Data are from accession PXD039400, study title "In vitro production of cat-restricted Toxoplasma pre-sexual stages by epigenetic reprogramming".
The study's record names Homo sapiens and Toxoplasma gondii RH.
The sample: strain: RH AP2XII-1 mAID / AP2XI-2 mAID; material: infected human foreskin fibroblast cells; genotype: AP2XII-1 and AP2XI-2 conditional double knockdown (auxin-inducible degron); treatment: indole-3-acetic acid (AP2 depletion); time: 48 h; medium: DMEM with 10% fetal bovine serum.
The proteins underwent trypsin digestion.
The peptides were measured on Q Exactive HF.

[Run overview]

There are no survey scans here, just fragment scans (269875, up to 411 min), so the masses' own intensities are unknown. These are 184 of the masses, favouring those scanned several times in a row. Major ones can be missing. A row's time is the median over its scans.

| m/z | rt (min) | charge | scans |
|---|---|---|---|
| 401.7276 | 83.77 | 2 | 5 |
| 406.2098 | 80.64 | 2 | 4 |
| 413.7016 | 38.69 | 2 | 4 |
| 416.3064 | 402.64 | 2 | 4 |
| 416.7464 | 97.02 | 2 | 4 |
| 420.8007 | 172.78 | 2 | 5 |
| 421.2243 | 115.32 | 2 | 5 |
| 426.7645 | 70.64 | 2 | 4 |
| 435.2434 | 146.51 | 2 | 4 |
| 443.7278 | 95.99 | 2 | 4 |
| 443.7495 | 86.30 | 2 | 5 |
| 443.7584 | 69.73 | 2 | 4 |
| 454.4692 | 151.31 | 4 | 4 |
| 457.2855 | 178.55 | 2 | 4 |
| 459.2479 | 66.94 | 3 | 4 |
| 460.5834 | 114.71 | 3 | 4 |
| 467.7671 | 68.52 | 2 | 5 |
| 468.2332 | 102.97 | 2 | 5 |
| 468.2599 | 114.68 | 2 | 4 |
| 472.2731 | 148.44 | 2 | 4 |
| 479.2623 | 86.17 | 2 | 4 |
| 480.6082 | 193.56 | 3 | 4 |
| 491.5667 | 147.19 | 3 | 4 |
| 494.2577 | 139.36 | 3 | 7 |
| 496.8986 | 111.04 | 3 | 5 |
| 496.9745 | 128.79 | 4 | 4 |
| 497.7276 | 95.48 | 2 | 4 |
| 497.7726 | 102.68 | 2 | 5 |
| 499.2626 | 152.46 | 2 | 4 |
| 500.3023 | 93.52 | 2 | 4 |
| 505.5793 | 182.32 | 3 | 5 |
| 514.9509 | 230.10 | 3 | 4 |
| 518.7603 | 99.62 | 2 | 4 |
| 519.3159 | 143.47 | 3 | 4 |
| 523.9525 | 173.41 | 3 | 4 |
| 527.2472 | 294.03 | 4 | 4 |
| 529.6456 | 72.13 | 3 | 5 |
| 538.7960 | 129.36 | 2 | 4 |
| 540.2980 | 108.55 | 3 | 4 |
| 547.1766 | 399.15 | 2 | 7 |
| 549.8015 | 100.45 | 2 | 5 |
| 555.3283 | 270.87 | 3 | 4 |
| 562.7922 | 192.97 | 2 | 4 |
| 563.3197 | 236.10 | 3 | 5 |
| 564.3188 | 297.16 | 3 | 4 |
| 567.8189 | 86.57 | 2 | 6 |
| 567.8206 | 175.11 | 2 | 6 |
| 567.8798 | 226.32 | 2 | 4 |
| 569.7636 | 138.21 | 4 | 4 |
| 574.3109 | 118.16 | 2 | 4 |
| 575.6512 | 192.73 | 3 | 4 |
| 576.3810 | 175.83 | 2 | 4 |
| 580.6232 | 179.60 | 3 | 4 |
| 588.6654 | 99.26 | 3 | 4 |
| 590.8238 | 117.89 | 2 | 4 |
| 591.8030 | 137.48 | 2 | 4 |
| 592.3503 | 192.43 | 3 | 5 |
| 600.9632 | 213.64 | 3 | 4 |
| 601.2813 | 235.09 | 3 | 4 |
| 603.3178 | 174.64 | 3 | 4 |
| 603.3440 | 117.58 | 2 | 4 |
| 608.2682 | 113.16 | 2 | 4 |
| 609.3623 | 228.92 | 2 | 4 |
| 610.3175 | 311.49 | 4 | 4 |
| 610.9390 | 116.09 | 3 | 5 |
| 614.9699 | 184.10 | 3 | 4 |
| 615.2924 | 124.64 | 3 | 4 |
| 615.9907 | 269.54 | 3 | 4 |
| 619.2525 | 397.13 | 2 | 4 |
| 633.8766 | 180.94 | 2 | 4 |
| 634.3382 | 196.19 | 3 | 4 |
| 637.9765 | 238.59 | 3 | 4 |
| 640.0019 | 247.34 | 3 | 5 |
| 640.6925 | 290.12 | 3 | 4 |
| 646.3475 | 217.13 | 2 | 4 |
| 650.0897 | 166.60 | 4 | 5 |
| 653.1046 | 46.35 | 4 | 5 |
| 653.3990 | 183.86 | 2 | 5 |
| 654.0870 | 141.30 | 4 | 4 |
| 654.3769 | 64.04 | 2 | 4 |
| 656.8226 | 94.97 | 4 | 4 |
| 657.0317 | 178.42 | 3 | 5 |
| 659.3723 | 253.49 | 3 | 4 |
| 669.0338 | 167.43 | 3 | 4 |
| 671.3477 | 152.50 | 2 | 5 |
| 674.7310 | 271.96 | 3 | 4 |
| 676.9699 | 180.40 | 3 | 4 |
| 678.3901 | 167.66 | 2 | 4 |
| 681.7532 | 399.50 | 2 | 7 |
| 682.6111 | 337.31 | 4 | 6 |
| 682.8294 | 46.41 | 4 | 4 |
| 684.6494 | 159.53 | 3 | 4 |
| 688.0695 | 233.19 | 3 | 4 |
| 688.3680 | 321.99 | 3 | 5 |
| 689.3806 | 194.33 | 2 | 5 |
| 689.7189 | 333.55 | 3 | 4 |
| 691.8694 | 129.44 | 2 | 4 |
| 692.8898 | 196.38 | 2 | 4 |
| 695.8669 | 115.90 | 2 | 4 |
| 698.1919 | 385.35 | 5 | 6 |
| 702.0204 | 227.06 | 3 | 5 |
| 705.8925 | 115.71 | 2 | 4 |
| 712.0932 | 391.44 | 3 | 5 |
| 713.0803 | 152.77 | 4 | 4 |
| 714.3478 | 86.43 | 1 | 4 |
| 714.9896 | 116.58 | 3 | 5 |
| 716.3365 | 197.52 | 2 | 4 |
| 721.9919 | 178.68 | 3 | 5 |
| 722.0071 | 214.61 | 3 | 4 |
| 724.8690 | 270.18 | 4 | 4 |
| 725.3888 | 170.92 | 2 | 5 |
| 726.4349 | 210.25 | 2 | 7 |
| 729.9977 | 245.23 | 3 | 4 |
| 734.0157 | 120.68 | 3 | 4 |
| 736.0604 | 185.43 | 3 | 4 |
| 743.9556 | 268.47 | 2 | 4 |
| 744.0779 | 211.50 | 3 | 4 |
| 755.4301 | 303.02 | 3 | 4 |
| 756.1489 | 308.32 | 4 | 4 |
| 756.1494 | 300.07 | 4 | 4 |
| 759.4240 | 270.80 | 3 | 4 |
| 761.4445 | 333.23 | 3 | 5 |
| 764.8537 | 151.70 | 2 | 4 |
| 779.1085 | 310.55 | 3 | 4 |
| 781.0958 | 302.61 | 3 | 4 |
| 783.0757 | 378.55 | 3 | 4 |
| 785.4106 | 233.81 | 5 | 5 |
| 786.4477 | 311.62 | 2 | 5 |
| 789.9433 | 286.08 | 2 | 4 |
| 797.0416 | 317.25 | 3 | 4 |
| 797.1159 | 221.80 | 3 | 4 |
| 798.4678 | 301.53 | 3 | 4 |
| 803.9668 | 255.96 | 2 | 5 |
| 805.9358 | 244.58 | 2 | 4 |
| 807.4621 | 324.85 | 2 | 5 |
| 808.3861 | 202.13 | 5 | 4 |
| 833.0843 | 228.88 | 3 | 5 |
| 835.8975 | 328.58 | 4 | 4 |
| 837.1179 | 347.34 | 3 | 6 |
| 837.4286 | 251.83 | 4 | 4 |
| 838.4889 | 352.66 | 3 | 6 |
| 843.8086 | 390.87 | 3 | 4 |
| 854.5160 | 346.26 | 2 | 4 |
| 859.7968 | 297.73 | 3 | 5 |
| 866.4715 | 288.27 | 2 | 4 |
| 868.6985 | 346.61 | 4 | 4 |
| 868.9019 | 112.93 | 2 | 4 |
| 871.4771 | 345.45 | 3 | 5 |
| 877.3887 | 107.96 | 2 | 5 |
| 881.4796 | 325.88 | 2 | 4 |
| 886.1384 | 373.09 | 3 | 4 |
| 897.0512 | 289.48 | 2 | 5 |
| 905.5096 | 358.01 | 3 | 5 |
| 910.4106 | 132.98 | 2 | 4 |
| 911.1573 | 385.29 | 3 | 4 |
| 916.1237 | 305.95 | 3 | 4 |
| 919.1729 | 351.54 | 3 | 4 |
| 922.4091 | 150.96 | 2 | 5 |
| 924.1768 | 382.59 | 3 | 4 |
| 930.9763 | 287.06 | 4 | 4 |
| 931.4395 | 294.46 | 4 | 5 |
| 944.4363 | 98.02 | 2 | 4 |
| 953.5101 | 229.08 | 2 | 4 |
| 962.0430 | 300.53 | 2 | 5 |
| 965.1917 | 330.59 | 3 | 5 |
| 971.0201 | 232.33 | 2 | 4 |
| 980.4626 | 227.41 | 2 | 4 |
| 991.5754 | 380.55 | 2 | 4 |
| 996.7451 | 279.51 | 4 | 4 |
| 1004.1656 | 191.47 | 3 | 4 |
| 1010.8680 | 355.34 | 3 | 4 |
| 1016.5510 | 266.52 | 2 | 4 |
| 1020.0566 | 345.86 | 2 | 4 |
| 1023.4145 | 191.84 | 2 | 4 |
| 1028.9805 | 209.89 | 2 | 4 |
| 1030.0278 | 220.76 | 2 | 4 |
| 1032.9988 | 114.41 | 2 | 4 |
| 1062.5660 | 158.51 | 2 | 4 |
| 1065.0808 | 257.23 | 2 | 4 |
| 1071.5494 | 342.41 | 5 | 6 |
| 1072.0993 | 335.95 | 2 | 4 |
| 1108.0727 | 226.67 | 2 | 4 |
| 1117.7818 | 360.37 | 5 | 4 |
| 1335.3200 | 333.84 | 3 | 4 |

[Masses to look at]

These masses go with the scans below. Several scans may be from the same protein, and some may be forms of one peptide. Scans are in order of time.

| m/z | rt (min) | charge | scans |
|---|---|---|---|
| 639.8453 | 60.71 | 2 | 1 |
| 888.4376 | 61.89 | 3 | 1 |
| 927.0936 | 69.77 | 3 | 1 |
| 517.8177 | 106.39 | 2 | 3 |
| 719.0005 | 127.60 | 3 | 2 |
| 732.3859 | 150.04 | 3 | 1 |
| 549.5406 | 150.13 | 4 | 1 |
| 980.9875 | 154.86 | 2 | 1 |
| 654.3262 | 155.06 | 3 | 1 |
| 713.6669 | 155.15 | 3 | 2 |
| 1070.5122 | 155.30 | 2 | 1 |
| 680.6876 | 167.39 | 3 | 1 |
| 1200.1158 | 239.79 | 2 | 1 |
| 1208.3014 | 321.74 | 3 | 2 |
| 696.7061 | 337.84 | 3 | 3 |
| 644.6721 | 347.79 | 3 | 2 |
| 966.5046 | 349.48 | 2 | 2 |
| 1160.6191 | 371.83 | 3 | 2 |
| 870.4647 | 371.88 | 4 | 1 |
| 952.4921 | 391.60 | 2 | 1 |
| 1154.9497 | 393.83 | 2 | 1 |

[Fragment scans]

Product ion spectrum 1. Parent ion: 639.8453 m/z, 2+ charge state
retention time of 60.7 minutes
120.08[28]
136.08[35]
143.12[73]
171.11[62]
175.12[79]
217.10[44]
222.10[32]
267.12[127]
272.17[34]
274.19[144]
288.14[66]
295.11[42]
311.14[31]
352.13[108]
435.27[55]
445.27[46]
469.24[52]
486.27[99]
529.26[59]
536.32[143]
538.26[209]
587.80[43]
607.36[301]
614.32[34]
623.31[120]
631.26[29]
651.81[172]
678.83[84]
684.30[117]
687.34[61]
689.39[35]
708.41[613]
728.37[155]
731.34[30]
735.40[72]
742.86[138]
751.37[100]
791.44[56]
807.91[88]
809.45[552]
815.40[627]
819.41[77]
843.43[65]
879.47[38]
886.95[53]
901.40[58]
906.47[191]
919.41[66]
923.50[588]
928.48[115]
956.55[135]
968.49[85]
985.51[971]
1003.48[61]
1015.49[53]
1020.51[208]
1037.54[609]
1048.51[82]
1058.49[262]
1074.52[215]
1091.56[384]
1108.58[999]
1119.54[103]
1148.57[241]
Peak annotations:
120.08 → imm(F)
143.12 → a2
171.11 → b2
175.12 → y1
435.27 → y3
536.32 → y4
607.36 → y5
708.41 → y6
791.44 → y7-H2O
809.45 → y7
906.47 → y8-NH3
923.50 → y8
1020.51 → y9-NH3
1037.54 → y9
1091.56 → y10-NH3
1108.58 → y10
Peptide: AVANNTTATFIR
Reliability: 0.99
Could also be: nothing close
Probably mixed in: MYGLSNQPDVR/2 at m/z 640.31, with y2 274.19, b2 295.11, b3 352.13, y4 486.27, y5 614.32, y6 728.37, y7 815.40, y8 928.48, y9 985.51, y10 1148.57

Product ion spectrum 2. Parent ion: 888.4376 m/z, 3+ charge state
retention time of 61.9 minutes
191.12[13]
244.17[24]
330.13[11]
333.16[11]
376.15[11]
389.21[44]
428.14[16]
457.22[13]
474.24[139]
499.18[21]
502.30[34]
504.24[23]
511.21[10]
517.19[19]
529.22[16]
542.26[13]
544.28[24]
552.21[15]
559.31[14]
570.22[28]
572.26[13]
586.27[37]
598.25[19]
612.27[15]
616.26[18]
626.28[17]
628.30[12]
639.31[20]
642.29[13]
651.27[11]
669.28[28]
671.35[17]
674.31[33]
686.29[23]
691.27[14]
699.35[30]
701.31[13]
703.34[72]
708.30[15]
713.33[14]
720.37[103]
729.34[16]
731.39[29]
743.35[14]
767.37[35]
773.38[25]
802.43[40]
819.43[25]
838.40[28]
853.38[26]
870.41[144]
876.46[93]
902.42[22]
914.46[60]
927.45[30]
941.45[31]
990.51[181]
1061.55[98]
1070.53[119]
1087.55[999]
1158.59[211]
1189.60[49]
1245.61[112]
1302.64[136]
Peak annotations:
191.12 → a2
244.17 → y2
333.16 → b3
559.31 → y5
691.27 → b6-NH3
708.30 → b6
729.34 → b14-NH3++
731.39 → y7
773.38 → y16-NH3++
802.43 → y8
914.46 → y19++
990.51 → y10
1061.55 → y11
1189.60 → y12
Peptide: AFNPDYKPPASASQQATSATASEVPK
Reliability: 0.90
Could also be: nothing close

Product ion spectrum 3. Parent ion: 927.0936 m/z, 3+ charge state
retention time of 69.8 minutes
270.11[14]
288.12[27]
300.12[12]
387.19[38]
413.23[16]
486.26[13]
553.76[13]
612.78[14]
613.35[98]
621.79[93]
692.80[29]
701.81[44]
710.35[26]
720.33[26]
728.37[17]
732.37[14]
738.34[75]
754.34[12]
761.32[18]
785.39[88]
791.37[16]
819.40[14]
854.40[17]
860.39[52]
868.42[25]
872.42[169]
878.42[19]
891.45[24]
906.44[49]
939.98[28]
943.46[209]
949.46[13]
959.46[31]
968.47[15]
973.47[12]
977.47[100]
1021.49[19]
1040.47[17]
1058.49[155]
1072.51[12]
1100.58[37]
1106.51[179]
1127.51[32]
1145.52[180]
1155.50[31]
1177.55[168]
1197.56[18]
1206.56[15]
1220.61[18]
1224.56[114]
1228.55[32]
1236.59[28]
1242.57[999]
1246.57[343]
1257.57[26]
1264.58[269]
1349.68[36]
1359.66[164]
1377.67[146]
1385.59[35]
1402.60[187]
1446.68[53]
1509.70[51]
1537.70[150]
Peak annotations:
270.11 → b3-H2O
288.12 → b3
300.12 → internal-PSD
387.19 → b4
413.23 → y3
486.26 → b5
553.76 → b11++
612.78 → y12-H2O++
613.35 → y5
621.79 → y12++
692.80 → y13-H2O++
701.81 → y13++
710.35 → a7
720.33 → b7-H2O
728.37 → y6
738.34 → b7
785.39 → y7
872.42 → y8
906.44 → b9
943.46 → y9
959.46 → b10-H2O
977.47 → b10
1058.49 → y10
1106.51 → b11
1127.51 → y11-H2O
1145.52 → y11
1177.55 → b12
1224.56 → y12-H2O
1236.59 → a13
1242.57 → y12
1246.57 → y24++
1264.58 → b13
1349.68 → a14
1359.66 → b14-H2O
1377.67 → b14
1385.59 → y13-NH3
1402.60 → y13
1509.70 → a15
1537.70 → b15
Peptide: [+42.0106]-SSAVVDHPAAEASLC[+57.0215]PSDASGDSLHTR
Reliability: 0.99
Could also be: nothing close

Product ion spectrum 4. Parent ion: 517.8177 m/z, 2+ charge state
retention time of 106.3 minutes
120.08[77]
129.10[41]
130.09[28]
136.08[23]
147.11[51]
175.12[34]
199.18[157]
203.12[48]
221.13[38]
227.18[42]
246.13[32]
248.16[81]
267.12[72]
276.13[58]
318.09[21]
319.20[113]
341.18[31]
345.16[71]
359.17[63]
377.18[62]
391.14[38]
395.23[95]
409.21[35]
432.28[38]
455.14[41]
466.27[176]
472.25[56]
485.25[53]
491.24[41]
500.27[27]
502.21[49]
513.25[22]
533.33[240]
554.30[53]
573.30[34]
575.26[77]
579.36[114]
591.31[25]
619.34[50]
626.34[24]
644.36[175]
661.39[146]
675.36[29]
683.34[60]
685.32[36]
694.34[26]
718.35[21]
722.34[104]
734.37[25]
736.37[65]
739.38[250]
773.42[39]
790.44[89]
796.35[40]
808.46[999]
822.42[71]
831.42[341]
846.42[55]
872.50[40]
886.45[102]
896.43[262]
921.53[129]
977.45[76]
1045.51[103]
Peak annotations:
120.08 → imm(F)
129.10 → y1-H2O
130.09 → y1-NH3
147.11 → y1
199.18 → a2
227.18 → b2
319.20 → y3
432.28 → y4
533.33 → y5
644.36 → y6-NH3
661.39 → y6
790.44 → y7-H2O
808.46 → y7
Peptide: LIFQTITAK
Reliability: 0.98
Could also be: nothing close

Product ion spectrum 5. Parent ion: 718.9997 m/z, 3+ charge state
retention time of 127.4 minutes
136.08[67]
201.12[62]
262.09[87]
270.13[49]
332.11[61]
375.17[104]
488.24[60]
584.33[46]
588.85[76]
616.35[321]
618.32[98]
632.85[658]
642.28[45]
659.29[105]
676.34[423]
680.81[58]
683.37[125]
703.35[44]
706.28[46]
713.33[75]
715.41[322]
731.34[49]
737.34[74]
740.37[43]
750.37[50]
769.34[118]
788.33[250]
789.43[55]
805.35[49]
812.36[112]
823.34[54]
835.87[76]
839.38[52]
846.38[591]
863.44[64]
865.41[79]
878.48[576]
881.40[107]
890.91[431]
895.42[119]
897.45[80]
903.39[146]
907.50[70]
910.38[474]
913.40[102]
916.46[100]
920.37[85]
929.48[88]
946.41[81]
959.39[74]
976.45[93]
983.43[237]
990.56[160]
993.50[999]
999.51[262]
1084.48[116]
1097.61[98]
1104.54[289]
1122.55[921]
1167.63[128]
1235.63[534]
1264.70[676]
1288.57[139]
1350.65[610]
Peak annotations:
136.08 → imm(Y)
201.12 → internal-LS
262.09 → b2
332.11 → internal-SDE
375.17 → b3
488.24 → y8-H2O++
616.35 → y5
618.32 → y10++
642.28 → b6-CH4SO
706.28 → b6
713.33 → p-NH3+++
715.41 → y6
788.33 → b7-NH3
805.35 → b7
878.48 → y7
890.91 → y15++
920.37 → b8
993.50 → y8
1104.54 → y9-H2O
1122.55 → y9
1235.63 → y10
1350.65 → y11
Peptide: M[+15.9949]NLSDEVDLEDYVSRPEK
Reliability: 0.99
Could also be: nothing close

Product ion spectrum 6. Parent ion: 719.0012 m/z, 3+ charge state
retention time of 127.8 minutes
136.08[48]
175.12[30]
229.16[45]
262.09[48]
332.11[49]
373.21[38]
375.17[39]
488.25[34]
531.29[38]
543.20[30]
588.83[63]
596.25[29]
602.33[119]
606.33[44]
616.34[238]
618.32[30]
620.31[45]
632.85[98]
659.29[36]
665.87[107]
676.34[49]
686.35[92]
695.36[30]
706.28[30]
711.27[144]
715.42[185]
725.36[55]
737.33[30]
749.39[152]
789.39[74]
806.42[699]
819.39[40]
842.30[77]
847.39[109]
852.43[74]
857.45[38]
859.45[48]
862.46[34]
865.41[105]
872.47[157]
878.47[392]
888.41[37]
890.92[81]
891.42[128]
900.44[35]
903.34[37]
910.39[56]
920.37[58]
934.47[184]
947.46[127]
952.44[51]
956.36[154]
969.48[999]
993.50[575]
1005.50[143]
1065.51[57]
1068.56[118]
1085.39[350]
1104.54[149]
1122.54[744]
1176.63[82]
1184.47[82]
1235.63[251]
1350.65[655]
The same precursor as scan 5 and at about the same time. Shared peaks include scan 5's y6, y7, y8, y9, y10, y10++, y11 and y15++.
Peak annotations:
136.08 → imm(Y)
262.09 → b2
332.11 → internal-SDE
373.21 → y3
375.17 → b3
488.25 → y8-H2O++
616.34 → y5
618.32 → y10++
706.28 → b6
715.42 → y6
725.36 → y12++
847.39 → y14++
878.47 → y7
890.92 → y15++
891.42 → y15++ isotope
903.34 → b8-NH3
920.37 → b8
947.46 → y16++
993.50 → y8
1104.54 → y9-H2O
1122.54 → y9
1235.63 → y10
1350.65 → y11
Peptide: M[+15.9949]NLSDEVDLEDYVSRPEK
Reliability: 0.99
Could also be: nothing close

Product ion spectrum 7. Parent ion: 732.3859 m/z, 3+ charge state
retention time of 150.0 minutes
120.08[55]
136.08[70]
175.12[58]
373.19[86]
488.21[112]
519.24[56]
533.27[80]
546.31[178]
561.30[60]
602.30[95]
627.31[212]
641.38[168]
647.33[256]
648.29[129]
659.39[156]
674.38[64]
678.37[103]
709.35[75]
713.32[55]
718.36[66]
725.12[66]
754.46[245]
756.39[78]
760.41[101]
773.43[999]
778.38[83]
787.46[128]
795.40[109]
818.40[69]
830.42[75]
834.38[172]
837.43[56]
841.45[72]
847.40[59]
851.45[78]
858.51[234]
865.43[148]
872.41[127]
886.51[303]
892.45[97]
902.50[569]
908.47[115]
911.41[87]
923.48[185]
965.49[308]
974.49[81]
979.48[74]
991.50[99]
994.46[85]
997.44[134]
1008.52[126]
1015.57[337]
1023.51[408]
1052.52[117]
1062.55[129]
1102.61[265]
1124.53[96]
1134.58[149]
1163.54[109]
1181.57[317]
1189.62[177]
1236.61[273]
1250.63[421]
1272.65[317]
Peak annotations:
120.08 → imm(F)
136.08 → imm(Y)
519.24 → y4
546.31 → b4
641.38 → b5-H2O
647.33 → y5
659.39 → b5
709.35 → b11-H2O++
718.36 → b11++
756.39 → b6-NH3
760.41 → y6
773.43 → b6
858.51 → a7
886.51 → b7
923.48 → y7
1052.52 → y8
1163.54 → y9-H2O
1181.57 → y9
1272.65 → b10
Peptide: RLEFLNIQEEYIKDEQK
Reliability: 0.99
Could also be: nothing close
Probably mixed in: SSTSSIDLLDASLR/2 at m/z 732.88, with y1 175.12, y5 561.30, y6 674.38, y7 787.46, y8 902.50, y9 1015.57, y10 1102.61

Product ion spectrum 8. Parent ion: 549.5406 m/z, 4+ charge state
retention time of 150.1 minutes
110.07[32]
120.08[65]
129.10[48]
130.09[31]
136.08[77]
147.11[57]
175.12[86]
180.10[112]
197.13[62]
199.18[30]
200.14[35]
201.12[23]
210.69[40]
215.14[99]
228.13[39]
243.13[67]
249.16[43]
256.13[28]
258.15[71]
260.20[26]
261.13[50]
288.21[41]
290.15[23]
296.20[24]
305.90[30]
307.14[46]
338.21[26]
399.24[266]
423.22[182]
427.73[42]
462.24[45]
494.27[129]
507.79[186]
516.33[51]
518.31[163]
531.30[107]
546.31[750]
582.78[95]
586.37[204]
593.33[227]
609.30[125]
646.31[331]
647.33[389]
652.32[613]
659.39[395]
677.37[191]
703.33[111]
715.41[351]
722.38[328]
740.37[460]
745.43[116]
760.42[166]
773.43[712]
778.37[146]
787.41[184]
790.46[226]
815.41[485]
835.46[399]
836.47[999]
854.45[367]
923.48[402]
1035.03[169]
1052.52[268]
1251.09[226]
Same neutral mass as scan 7, in a different charge state and at about the same time. Recurring here: that scan's b4, b5, b6, y5, y6, y7 and y8.
Peak annotations:
120.08 → imm(F)
129.10 → y1-H2O
130.09 → y1-NH3
136.08 → imm(Y)
147.11 → y1
258.15 → y2-NH3
399.24 → b3
462.24 → y7++
507.79 → b8++
518.31 → a4
546.31 → b4
582.78 → y9-NH3++
646.31 → y10-H2O++
647.33 → y5
659.39 → b5
745.43 → a6
760.42 → y6
773.43 → b6
923.48 → y7
1052.52 → y8
Peptide: RLEFLNIQEEYIKDEQK
Reliability: 0.99
Could also be: nothing close

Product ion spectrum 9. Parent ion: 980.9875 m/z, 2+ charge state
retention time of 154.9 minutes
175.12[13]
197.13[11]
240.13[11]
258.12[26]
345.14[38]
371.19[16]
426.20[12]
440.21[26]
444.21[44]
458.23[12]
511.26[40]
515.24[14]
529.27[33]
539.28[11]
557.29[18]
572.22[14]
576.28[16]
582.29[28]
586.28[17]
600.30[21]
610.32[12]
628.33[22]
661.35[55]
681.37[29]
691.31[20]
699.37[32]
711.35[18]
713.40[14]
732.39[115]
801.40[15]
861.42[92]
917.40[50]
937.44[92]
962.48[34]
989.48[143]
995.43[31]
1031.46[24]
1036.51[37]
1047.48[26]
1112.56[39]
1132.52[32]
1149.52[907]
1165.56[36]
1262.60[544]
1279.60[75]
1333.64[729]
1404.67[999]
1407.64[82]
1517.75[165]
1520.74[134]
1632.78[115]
Peak annotations:
175.12 → y1
240.13 → b3-H2O
345.14 → internal-SAAD
371.19 → internal-AADI
426.20 → b5-H2O
444.21 → b5
539.28 → b6-H2O
557.29 → b6
610.32 → b7-H2O
628.33 → b7
661.35 → y6
699.37 → b8
732.39 → y7
861.42 → y8
989.48 → y9
1149.52 → y10
1262.60 → y11
1333.64 → y12
1404.67 → y13
1517.75 → y14
1632.78 → y15
Peptide: VSAADIAAIC[+57.0215]QEAGMQAVR
Reliability: 0.99
Could also be: nothing close

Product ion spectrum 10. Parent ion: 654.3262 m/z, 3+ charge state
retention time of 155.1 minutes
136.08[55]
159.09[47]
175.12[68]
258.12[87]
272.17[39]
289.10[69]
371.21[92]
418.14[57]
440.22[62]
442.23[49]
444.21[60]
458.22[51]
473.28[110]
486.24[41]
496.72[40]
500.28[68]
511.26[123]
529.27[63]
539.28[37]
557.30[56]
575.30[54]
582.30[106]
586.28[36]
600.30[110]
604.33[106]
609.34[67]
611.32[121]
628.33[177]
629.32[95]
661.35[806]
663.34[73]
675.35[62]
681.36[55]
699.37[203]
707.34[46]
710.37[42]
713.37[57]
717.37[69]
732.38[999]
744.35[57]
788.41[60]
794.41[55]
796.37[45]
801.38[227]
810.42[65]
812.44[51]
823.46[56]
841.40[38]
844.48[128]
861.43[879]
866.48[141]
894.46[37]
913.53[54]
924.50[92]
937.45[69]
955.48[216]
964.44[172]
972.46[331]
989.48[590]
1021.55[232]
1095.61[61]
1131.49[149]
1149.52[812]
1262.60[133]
The same neutral mass as scan 9, at another charge and at about the same time. Shared peaks include scan 9's b8, y1, y6, y7, y8, y9, y10 and y11.
Peak annotations:
175.12 → y1
289.10 → internal-C[+57.0215]Q
418.14 → internal-C[+57.0215]QE
444.21 → b5
473.28 → y4
486.24 → y9-H2O++
539.28 → b6-H2O
557.30 → b6
604.33 → y5
628.33 → b7
661.35 → y6
681.36 → b8-H2O
699.37 → b8
732.38 → y7
861.43 → y8
972.46 → y9-NH3
989.48 → y9
1149.52 → y10
1262.60 → y11
Peptide: VSAADIAAIC[+57.0215]QEAGMQAVR
Reliability: 0.99
Could also be: nothing close

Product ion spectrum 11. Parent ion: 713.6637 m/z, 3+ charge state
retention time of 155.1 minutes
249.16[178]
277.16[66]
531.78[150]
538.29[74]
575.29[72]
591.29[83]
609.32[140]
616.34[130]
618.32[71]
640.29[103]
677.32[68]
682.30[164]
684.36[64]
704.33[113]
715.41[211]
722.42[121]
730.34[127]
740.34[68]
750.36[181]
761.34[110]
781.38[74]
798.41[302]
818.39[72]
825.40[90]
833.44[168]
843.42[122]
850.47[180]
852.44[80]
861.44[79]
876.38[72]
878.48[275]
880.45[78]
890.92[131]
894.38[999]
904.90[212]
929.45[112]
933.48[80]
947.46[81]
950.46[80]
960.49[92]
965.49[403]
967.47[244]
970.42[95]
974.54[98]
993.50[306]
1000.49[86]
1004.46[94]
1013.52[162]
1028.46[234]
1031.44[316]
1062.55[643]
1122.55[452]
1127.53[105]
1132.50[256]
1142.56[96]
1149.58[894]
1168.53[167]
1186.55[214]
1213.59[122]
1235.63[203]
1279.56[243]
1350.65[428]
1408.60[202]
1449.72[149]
Against scan 5, the neutral mass is about 16.01 Da lighter. Shared peaks include that scan's y6, y7, y8, y9, y10, y10++, y11 and y15++.
Peak annotations:
616.34 → y5
618.32 → y10++
715.41 → y6
781.38 → y13-NH3++
861.44 → y7-NH3
878.48 → y7
890.92 → y15++
947.46 → y16++
993.50 → y8
1122.55 → y9
1235.63 → y10
1350.65 → y11
1449.72 → y12
Peptide: MNLSDEVDLEDYVSRPEK
Reliability: 0.90
Could also be: nothing close

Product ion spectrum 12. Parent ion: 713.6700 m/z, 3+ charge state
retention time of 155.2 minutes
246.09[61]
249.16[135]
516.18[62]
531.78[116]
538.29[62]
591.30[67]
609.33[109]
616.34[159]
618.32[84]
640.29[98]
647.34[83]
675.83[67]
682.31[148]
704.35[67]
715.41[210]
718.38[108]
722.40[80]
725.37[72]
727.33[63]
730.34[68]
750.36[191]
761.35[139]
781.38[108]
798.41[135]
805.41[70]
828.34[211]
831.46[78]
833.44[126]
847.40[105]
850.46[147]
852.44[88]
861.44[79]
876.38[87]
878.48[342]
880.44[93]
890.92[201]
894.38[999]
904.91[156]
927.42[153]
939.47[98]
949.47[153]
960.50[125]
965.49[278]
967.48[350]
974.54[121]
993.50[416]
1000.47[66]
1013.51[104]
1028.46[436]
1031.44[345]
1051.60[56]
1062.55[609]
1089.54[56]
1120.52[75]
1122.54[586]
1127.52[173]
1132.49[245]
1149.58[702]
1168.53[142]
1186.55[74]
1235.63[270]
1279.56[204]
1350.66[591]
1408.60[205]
The same precursor as scan 11 and at about the same time. Recurring here: that scan's y6, y7, y8, y9, y10, y10++, y11 and y15++.
Peak annotations:
246.09 → b2
616.34 → y5
618.32 → y10++
675.83 → y11++
715.41 → y6
725.37 → y12++
781.38 → y13-NH3++
847.40 → y14++
861.44 → y7-NH3
878.48 → y7
890.92 → y15++
993.50 → y8
1122.54 → y9
1235.63 → y10
1350.66 → y11
Peptide: MNLSDEVDLEDYVSRPEK
Reliability: 0.99
Could also be: nothing close
Probably mixed in: RPPVC[+57.0215]GGGVSPLELASAAAEAK/3 at m/z 713.04, with y7 647.34, y8 718.38, y9 831.46, y10 960.50, b10 967.48

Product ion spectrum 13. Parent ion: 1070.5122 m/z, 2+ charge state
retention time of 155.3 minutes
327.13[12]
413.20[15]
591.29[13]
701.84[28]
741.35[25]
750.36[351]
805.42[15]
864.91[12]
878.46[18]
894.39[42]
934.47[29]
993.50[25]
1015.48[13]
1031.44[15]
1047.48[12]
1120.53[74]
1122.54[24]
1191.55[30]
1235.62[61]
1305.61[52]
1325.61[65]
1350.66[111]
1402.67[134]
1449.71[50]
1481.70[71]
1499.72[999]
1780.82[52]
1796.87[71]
Peak annotations:
878.46 → y7
993.50 → y8
1122.54 → y9
1235.62 → y10
1350.66 → y11
1449.71 → y12
1780.82 → y15
Peptide: MNLSDEVDLEDYVSRPEK selected as M+1
Reliability: 0.90
Could also be: nothing close

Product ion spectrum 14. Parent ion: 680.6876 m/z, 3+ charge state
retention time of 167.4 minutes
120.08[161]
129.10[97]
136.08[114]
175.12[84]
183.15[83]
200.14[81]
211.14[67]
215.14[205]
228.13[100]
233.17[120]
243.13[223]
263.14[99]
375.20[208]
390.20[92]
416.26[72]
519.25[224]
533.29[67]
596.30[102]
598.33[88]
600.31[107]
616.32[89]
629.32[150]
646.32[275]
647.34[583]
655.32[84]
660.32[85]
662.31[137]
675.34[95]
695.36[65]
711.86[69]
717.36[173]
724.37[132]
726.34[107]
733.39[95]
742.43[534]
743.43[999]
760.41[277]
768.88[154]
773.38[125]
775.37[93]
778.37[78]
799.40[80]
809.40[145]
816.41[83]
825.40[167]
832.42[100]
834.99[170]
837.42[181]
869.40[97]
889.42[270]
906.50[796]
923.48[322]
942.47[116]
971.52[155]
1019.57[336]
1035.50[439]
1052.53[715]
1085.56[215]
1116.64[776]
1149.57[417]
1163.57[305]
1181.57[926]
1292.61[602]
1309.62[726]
Peak annotations:
120.08 → imm(F)
129.10 → y1-H2O
136.08 → imm(Y)
200.14 → internal-LN-CO
215.14 → a2
228.13 → internal-LN
243.13 → b2
375.20 → internal-FLN
390.20 → b3
519.25 → y4
600.31 → b5-NH3
629.32 → y5-H2O
646.32 → y10-H2O++
647.34 → y5
655.32 → y10++
711.86 → y11++
760.41 → y6
768.88 → y12++
816.41 → y13-H2O++
923.48 → y7
1035.50 → y8-NH3
1052.53 → y8
1181.57 → y9
1292.61 → y10-NH3
1309.62 → y10
Peptide: LEFLNIQEEYIKDEQK selected as M+1
Reliability: 0.99
Could also be: nothing close

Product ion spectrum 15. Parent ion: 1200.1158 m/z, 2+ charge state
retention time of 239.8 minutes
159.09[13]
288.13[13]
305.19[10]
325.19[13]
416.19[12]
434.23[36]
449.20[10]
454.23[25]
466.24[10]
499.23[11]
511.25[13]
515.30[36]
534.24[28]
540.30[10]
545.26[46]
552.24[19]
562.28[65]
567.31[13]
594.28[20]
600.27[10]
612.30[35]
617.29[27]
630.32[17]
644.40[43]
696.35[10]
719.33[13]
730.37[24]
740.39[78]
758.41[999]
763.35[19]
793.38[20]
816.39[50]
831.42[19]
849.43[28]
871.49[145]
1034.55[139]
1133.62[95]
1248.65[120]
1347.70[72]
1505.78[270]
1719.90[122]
Peak annotations:
159.09 → imm(W)
288.13 → internal-TW
305.19 → y3
325.19 → internal-PVQ
434.23 → y4
454.23 → internal-PVQE
511.25 → internal-PVQEG
534.24 → b4-H2O
545.26 → y5-NH3
552.24 → b4
562.28 → y5
567.31 → y10++
740.39 → y7-H2O
758.41 → y7
763.35 → b6-H2O
871.49 → y8
1034.55 → y9
1133.62 → y10
1248.65 → y11
1347.70 → y12
1505.78 → y14
1719.90 → y16
Peptide: YTWTQTLGTVDVYIPVQEGTK
Reliability: 0.99
Could also be: nothing close

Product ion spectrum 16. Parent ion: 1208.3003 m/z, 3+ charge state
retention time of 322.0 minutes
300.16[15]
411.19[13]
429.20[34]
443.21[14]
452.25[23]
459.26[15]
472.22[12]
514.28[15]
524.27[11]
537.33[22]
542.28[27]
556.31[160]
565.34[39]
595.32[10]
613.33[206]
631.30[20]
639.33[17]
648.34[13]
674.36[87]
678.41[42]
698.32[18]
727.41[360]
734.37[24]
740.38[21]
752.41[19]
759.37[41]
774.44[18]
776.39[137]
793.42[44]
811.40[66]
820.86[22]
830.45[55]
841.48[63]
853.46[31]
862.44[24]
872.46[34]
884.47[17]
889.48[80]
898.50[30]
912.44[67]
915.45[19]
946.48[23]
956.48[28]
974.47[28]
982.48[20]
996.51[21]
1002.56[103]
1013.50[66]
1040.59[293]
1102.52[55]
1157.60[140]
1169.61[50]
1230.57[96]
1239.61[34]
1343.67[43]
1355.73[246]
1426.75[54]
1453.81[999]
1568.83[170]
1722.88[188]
Peak annotations:
300.16 → b3
411.19 → b4-H2O
429.20 → b4
452.25 → internal-PPTGV
459.26 → y5
472.22 → internal-PLTC[+57.0215]
514.28 → a5
524.27 → b5-H2O
542.28 → b5
556.31 → y6
565.34 → internal-PPTGVL
595.32 → y7-H2O
613.33 → y7
639.33 → b6
698.32 → internal-PLTC[+57.0215]PE
727.41 → y15++
759.37 → y8-NH3
776.39 → y8
853.46 → b8
872.46 → y9-NH3
889.48 → y9
1002.56 → y10
1013.50 → b9
1453.81 → y15
1568.83 → y16
Peptide: EAVELPLTC[+57.0215]PELYQQIGIDPPTGVLLYGPPGTGK
Reliability: 0.90
Could also be: nothing close

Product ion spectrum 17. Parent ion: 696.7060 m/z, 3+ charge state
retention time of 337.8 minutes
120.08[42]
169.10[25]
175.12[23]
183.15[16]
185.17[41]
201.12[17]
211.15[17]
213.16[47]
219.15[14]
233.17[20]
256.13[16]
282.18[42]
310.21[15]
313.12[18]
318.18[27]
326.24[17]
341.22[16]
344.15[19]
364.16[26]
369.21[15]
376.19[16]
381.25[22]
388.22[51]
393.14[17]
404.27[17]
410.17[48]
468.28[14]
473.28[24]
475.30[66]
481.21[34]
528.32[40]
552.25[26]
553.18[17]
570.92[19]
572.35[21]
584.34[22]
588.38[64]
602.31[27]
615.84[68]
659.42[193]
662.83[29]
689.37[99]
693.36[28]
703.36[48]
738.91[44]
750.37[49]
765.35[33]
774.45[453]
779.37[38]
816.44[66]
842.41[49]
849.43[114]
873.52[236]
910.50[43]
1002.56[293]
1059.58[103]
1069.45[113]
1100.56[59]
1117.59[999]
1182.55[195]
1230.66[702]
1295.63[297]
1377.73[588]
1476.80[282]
Peak annotations:
120.08 → imm(F)
169.10 → internal-PA
175.12 → y1
185.17 → internal-IV-CO
213.16 → internal-IV
256.13 → internal-SPA
282.18 → internal-PAI
313.12 → b3-H2O
344.15 → internal-DEV
369.21 → internal-SPAI
376.19 → internal-FID
381.25 → internal-PAIV
404.27 → y3
410.17 → b4-H2O
475.30 → y4
481.21 → b5-H2O
528.32 → internal-PAIVF
588.38 → y5
615.84 → y11++
659.42 → y6
689.37 → y12++
693.36 → b7-H2O
738.91 → y13++
774.45 → y7
873.52 → y8
1002.56 → y9
1100.56 → y10-NH3
1117.59 → y10
1230.66 → y11
1377.73 → y12
1476.80 → y13
Peptide: ENSPAIVFIDEVDAIATKR
Reliability: 0.99
Could also be: nothing close

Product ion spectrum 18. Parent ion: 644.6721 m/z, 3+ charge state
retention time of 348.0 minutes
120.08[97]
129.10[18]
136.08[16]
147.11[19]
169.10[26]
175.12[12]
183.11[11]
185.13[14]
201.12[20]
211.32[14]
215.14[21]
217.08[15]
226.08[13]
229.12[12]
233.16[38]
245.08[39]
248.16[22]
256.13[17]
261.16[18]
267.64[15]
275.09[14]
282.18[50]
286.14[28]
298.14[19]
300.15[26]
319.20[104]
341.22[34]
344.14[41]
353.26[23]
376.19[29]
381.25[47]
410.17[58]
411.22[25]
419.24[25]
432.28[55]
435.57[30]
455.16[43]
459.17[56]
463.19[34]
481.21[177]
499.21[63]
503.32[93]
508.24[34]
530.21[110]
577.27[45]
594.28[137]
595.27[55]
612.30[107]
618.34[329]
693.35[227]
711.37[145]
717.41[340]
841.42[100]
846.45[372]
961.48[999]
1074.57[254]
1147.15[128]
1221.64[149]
Compared with scan 17, this peptide measures about 156.10 Da lighter. Shifted by that mass: that scan's y3 to 248.16 (y2 here), y4 to 319.20 (y3 here), y5 to 432.28 (y4 here), y6 to 503.32 (y5 here), y7 to 618.34 (y6 here).
Peak annotations:
120.08 → imm(F)
129.10 → y1-H2O
147.11 → y1
169.10 → internal-PA
185.13 → internal-AI
201.12 → internal-ID-CO
217.08 → internal-DE-CO
226.08 → b2-H2O
229.12 → internal-ID
233.16 → internal-FI-CO
245.08 → internal-DE
248.16 → y2
256.13 → internal-SPA
261.16 → internal-FI
282.18 → internal-PAI
286.14 → internal-VDA
300.15 → internal-DAI
319.20 → y3
344.14 → internal-DEV
376.19 → internal-FID
381.25 → internal-PAIV
410.17 → b4-H2O
432.28 → y4
459.17 → internal-DEVD
481.21 → b5-H2O
499.21 → b5
503.32 → y5
594.28 → b6-H2O
595.27 → b6-NH3
612.30 → b6
618.34 → y6
693.35 → b7-H2O
711.37 → b7
717.41 → y7
846.45 → y8
961.48 → y9
1074.57 → y10
1221.64 → y11
Peptide: ENSPAIVFIDEVDAIATK
Reliability: 0.99
Could also be: nothing close

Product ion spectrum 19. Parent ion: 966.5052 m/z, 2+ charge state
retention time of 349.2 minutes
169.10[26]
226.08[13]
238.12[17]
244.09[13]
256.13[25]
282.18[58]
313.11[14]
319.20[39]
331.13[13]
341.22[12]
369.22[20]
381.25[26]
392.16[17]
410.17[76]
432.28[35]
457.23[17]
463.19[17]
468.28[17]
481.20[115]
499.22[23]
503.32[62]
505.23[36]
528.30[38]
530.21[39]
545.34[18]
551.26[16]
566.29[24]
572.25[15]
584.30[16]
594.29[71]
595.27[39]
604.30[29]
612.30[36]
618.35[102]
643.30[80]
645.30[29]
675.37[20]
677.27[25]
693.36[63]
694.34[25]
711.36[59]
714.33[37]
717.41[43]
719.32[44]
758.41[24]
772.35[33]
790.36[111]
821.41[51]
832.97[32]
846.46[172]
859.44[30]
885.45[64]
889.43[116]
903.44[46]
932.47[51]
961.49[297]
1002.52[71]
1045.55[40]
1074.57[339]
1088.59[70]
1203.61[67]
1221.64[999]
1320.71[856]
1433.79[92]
Same neutral mass as scan 18, at another charge. The peaks in common include scan 18's y4, y5, y6, y7, y8, y9, y10 and y11.
Peak annotations:
169.10 → internal-PA
226.08 → b2-H2O
238.12 → internal-SPA-H2O
244.09 → b2
256.13 → internal-SPA
282.18 → internal-PAI
313.11 → b3-H2O
319.20 → y3
331.13 → b3
369.22 → internal-SPAI
381.25 → internal-PAIV
410.17 → b4-H2O
432.28 → y4
457.23 → internal-IDEV
481.20 → b5-H2O
499.22 → b5
503.32 → y5
505.23 → internal-FIDE
584.30 → a6
594.29 → b6-H2O
595.27 → b6-NH3
612.30 → b6
618.35 → y6
693.36 → b7-H2O
694.34 → b7-NH3
711.36 → b7
717.41 → y7
846.46 → y8
961.49 → y9
1074.57 → y10
1203.61 → y11-H2O
1221.64 → y11
1320.71 → y12
1433.79 → y13
Peptide: ENSPAIVFIDEVDAIATK
Reliability: 0.99
Could also be: nothing close

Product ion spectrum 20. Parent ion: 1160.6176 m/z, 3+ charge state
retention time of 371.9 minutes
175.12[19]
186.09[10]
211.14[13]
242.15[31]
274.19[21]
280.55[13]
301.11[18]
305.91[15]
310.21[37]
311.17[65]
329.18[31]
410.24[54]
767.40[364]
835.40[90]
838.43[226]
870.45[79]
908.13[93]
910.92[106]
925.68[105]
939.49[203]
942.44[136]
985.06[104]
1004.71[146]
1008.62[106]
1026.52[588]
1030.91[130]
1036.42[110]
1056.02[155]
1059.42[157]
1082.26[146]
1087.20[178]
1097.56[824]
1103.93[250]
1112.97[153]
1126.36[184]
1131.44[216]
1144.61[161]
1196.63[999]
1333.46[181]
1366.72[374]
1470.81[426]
Peak annotations:
175.12 → y1
186.09 → internal-GQ
211.14 → internal-PL
242.15 → b2
274.19 → y2
301.11 → internal-NEG
310.21 → internal-VPL
311.17 → b3-H2O
329.18 → b3
410.24 → b4-H2O
767.40 → y7
939.49 → y9
1026.52 → y10
1097.56 → y11
1196.63 → y12
1366.72 → y14
Peptide: IQSVPLVIGQFM[+15.9949]ELINANEGIVASTAGSSYVVR selected as M+1
Reliability: 0.80
Could also be: nothing close

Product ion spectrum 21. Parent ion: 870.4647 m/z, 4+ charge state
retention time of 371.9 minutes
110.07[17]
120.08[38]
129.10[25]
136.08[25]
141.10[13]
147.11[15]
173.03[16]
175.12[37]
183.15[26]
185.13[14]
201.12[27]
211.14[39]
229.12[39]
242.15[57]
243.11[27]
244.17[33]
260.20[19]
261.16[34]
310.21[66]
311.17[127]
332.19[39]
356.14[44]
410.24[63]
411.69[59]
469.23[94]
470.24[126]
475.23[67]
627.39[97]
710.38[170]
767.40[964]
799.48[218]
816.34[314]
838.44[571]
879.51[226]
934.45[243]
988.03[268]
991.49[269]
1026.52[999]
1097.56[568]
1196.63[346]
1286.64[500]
Peak annotations:
120.08 → imm(F)
136.08 → imm(Y)
175.12 → y1
183.15 → internal-PL-CO
211.14 → internal-PL
242.15 → b2
310.21 → internal-VPL
311.17 → b3-H2O
410.24 → b4-H2O
710.38 → y6
767.40 → y7
838.44 → y8
1026.52 → y10
1097.56 → y11
1196.63 → y12
1286.64 → y24++
Peptide: IQSVPLVIGQFM[+15.9949]ELINANEGIVASTAGSSYVVR
Reliability: 0.90
Could also be: nothing close

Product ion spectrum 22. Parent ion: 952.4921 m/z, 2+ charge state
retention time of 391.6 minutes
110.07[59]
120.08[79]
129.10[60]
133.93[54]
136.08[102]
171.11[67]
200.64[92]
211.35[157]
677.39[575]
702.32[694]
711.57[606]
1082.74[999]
Peak annotations:
120.08 → imm(F)
129.10 → y1-H2O
136.08 → imm(Y)
677.39 → y6
Peptide: KLYC[+57.0215]KQDYQQLFAAK
Reliability: 0.60
Could also be: nothing close

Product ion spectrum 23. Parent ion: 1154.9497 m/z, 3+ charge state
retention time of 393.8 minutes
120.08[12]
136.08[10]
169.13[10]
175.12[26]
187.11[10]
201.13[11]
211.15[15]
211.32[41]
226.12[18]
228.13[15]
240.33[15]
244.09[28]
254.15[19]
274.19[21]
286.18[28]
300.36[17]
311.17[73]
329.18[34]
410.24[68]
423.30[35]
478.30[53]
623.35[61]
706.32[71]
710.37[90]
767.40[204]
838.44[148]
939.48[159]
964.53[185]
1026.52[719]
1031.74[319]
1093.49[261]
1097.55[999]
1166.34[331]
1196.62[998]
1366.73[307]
Against scan 21, this peptide measures about 16.00 Da lighter. The peaks in common include that scan's y1, y6, y7, y8, y10, y11 and y12.
Peak annotations:
120.08 → imm(F)
136.08 → imm(Y)
175.12 → y1
187.11 → internal-SV
211.15 → internal-PL
228.13 → internal-IN
244.09 → internal-NE
274.19 → y2
311.17 → b3-H2O
329.18 → b3
410.24 → b4-H2O
623.35 → y5
710.37 → y6
767.40 → y7
838.44 → y8
939.48 → y9
1026.52 → y10
1097.55 → y11
1196.62 → y12
1366.73 → y14
Peptide: IQSVPLVIGQFMELINANEGIVASTAGSSYVVR
Reliability: 0.90
Could also be: nothing close

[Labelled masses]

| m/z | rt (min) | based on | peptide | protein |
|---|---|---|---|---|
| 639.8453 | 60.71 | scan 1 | AVANNTTATFIR | 26S protease regulatory subunit 6b, putative (A0A0F7V0E9) |
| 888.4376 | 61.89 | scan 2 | AFNPDYKPPASASQQATSATASEVPK | Nuclear migration protein nudC (B6KK44) |
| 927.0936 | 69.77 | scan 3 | [+42.0106]-SSAVVDHPAAEASLC[+57.0215]PSDASGDSLHTR | 26S protease regulatory subunit 6b, putative (A0A0F7V0E9) |
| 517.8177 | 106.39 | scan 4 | LIFQTITAK | 26S protease regulatory subunit 6b, putative (A0A0F7V0E9) |
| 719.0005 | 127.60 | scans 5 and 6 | M[+15.9949]NLSDEVDLEDYVSRPEK | 26S protease regulatory subunit 6b, putative (A0A0F7V0E9) |
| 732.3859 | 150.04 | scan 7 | RLEFLNIQEEYIKDEQK | 26S protease regulatory subunit 6b, putative (A0A0F7V0E9) |
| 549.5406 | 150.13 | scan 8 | RLEFLNIQEEYIKDEQK | 26S protease regulatory subunit 6b, putative (A0A0F7V0E9) |
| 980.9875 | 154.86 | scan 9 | VSAADIAAIC[+57.0215]QEAGMQAVR | 26S protease regulatory subunit 6b, putative (A0A0F7V0E9) |
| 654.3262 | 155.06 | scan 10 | VSAADIAAIC[+57.0215]QEAGMQAVR | 26S protease regulatory subunit 6b, putative (A0A0F7V0E9) |
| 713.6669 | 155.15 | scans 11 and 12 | MNLSDEVDLEDYVSRPEK | 26S protease regulatory subunit 6b, putative (A0A0F7V0E9) |
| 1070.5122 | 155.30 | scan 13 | MNLSDEVDLEDYVSRPEK selected as M+1 | 26S protease regulatory subunit 6b, putative (A0A0F7V0E9) |
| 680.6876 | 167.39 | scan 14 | LEFLNIQEEYIKDEQK selected as M+1 | 26S protease regulatory subunit 6b, putative (A0A0F7V0E9) |
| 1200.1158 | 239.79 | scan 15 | YTWTQTLGTVDVYIPVQEGTK | Nuclear migration protein nudC (B6KK44) |
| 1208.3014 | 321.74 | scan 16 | EAVELPLTC[+57.0215]PELYQQIGIDPPTGVLLYGPPGTGK | 26S protease regulatory subunit 6b, putative (A0A0F7V0E9) |
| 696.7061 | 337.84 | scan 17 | ENSPAIVFIDEVDAIATKR | 26S protease regulatory subunit 6b, putative (A0A0F7V0E9) |
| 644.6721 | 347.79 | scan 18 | ENSPAIVFIDEVDAIATK | 26S protease regulatory subunit 6b, putative (A0A0F7V0E9) |
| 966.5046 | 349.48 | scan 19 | ENSPAIVFIDEVDAIATK | 26S protease regulatory subunit 6b, putative (A0A0F7V0E9) |
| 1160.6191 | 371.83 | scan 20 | IQSVPLVIGQFM[+15.9949]ELINANEGIVASTAGSSYVVR selected as M+1 (uncertain) | 26S protease regulatory subunit 6b, putative (A0A0F7V0E9), if the peptide is right |
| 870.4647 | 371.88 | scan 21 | IQSVPLVIGQFM[+15.9949]ELINANEGIVASTAGSSYVVR | 26S protease regulatory subunit 6b, putative (A0A0F7V0E9) |
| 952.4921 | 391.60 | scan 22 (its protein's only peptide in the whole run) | KLYC[+57.0215]KQDYQQLFAAK (uncertain) | LMX1B, if the peptide is right (rests on one peptide) |
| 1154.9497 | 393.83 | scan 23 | IQSVPLVIGQFMELINANEGIVASTAGSSYVVR | 26S protease regulatory subunit 6b, putative (A0A0F7V0E9) |

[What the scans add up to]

- Scans 1, 3, 4, 5, 6, 7, 8, 9, 10, 11, 12, 13, 14, 16, 17, 18, 19, 21 and 23: 11 peptides of 26S protease regulatory subunit 6b, putative (BN1205_025560, A0A0F7V0E9, Toxoplasma gondii). These scans cover residues 2-28, 40-56, 72-104, 187-220, 226-237, 264-282 and 351-396 of its 427 residues. Scan 20 may belong here too.
- Scans 2 and 15: 2 peptides of Nuclear migration protein nudC (BN1205_021840, B6KK44, Toxoplasma gondii). These scans cover residues 121-146 and 178-198 of its 347 residues.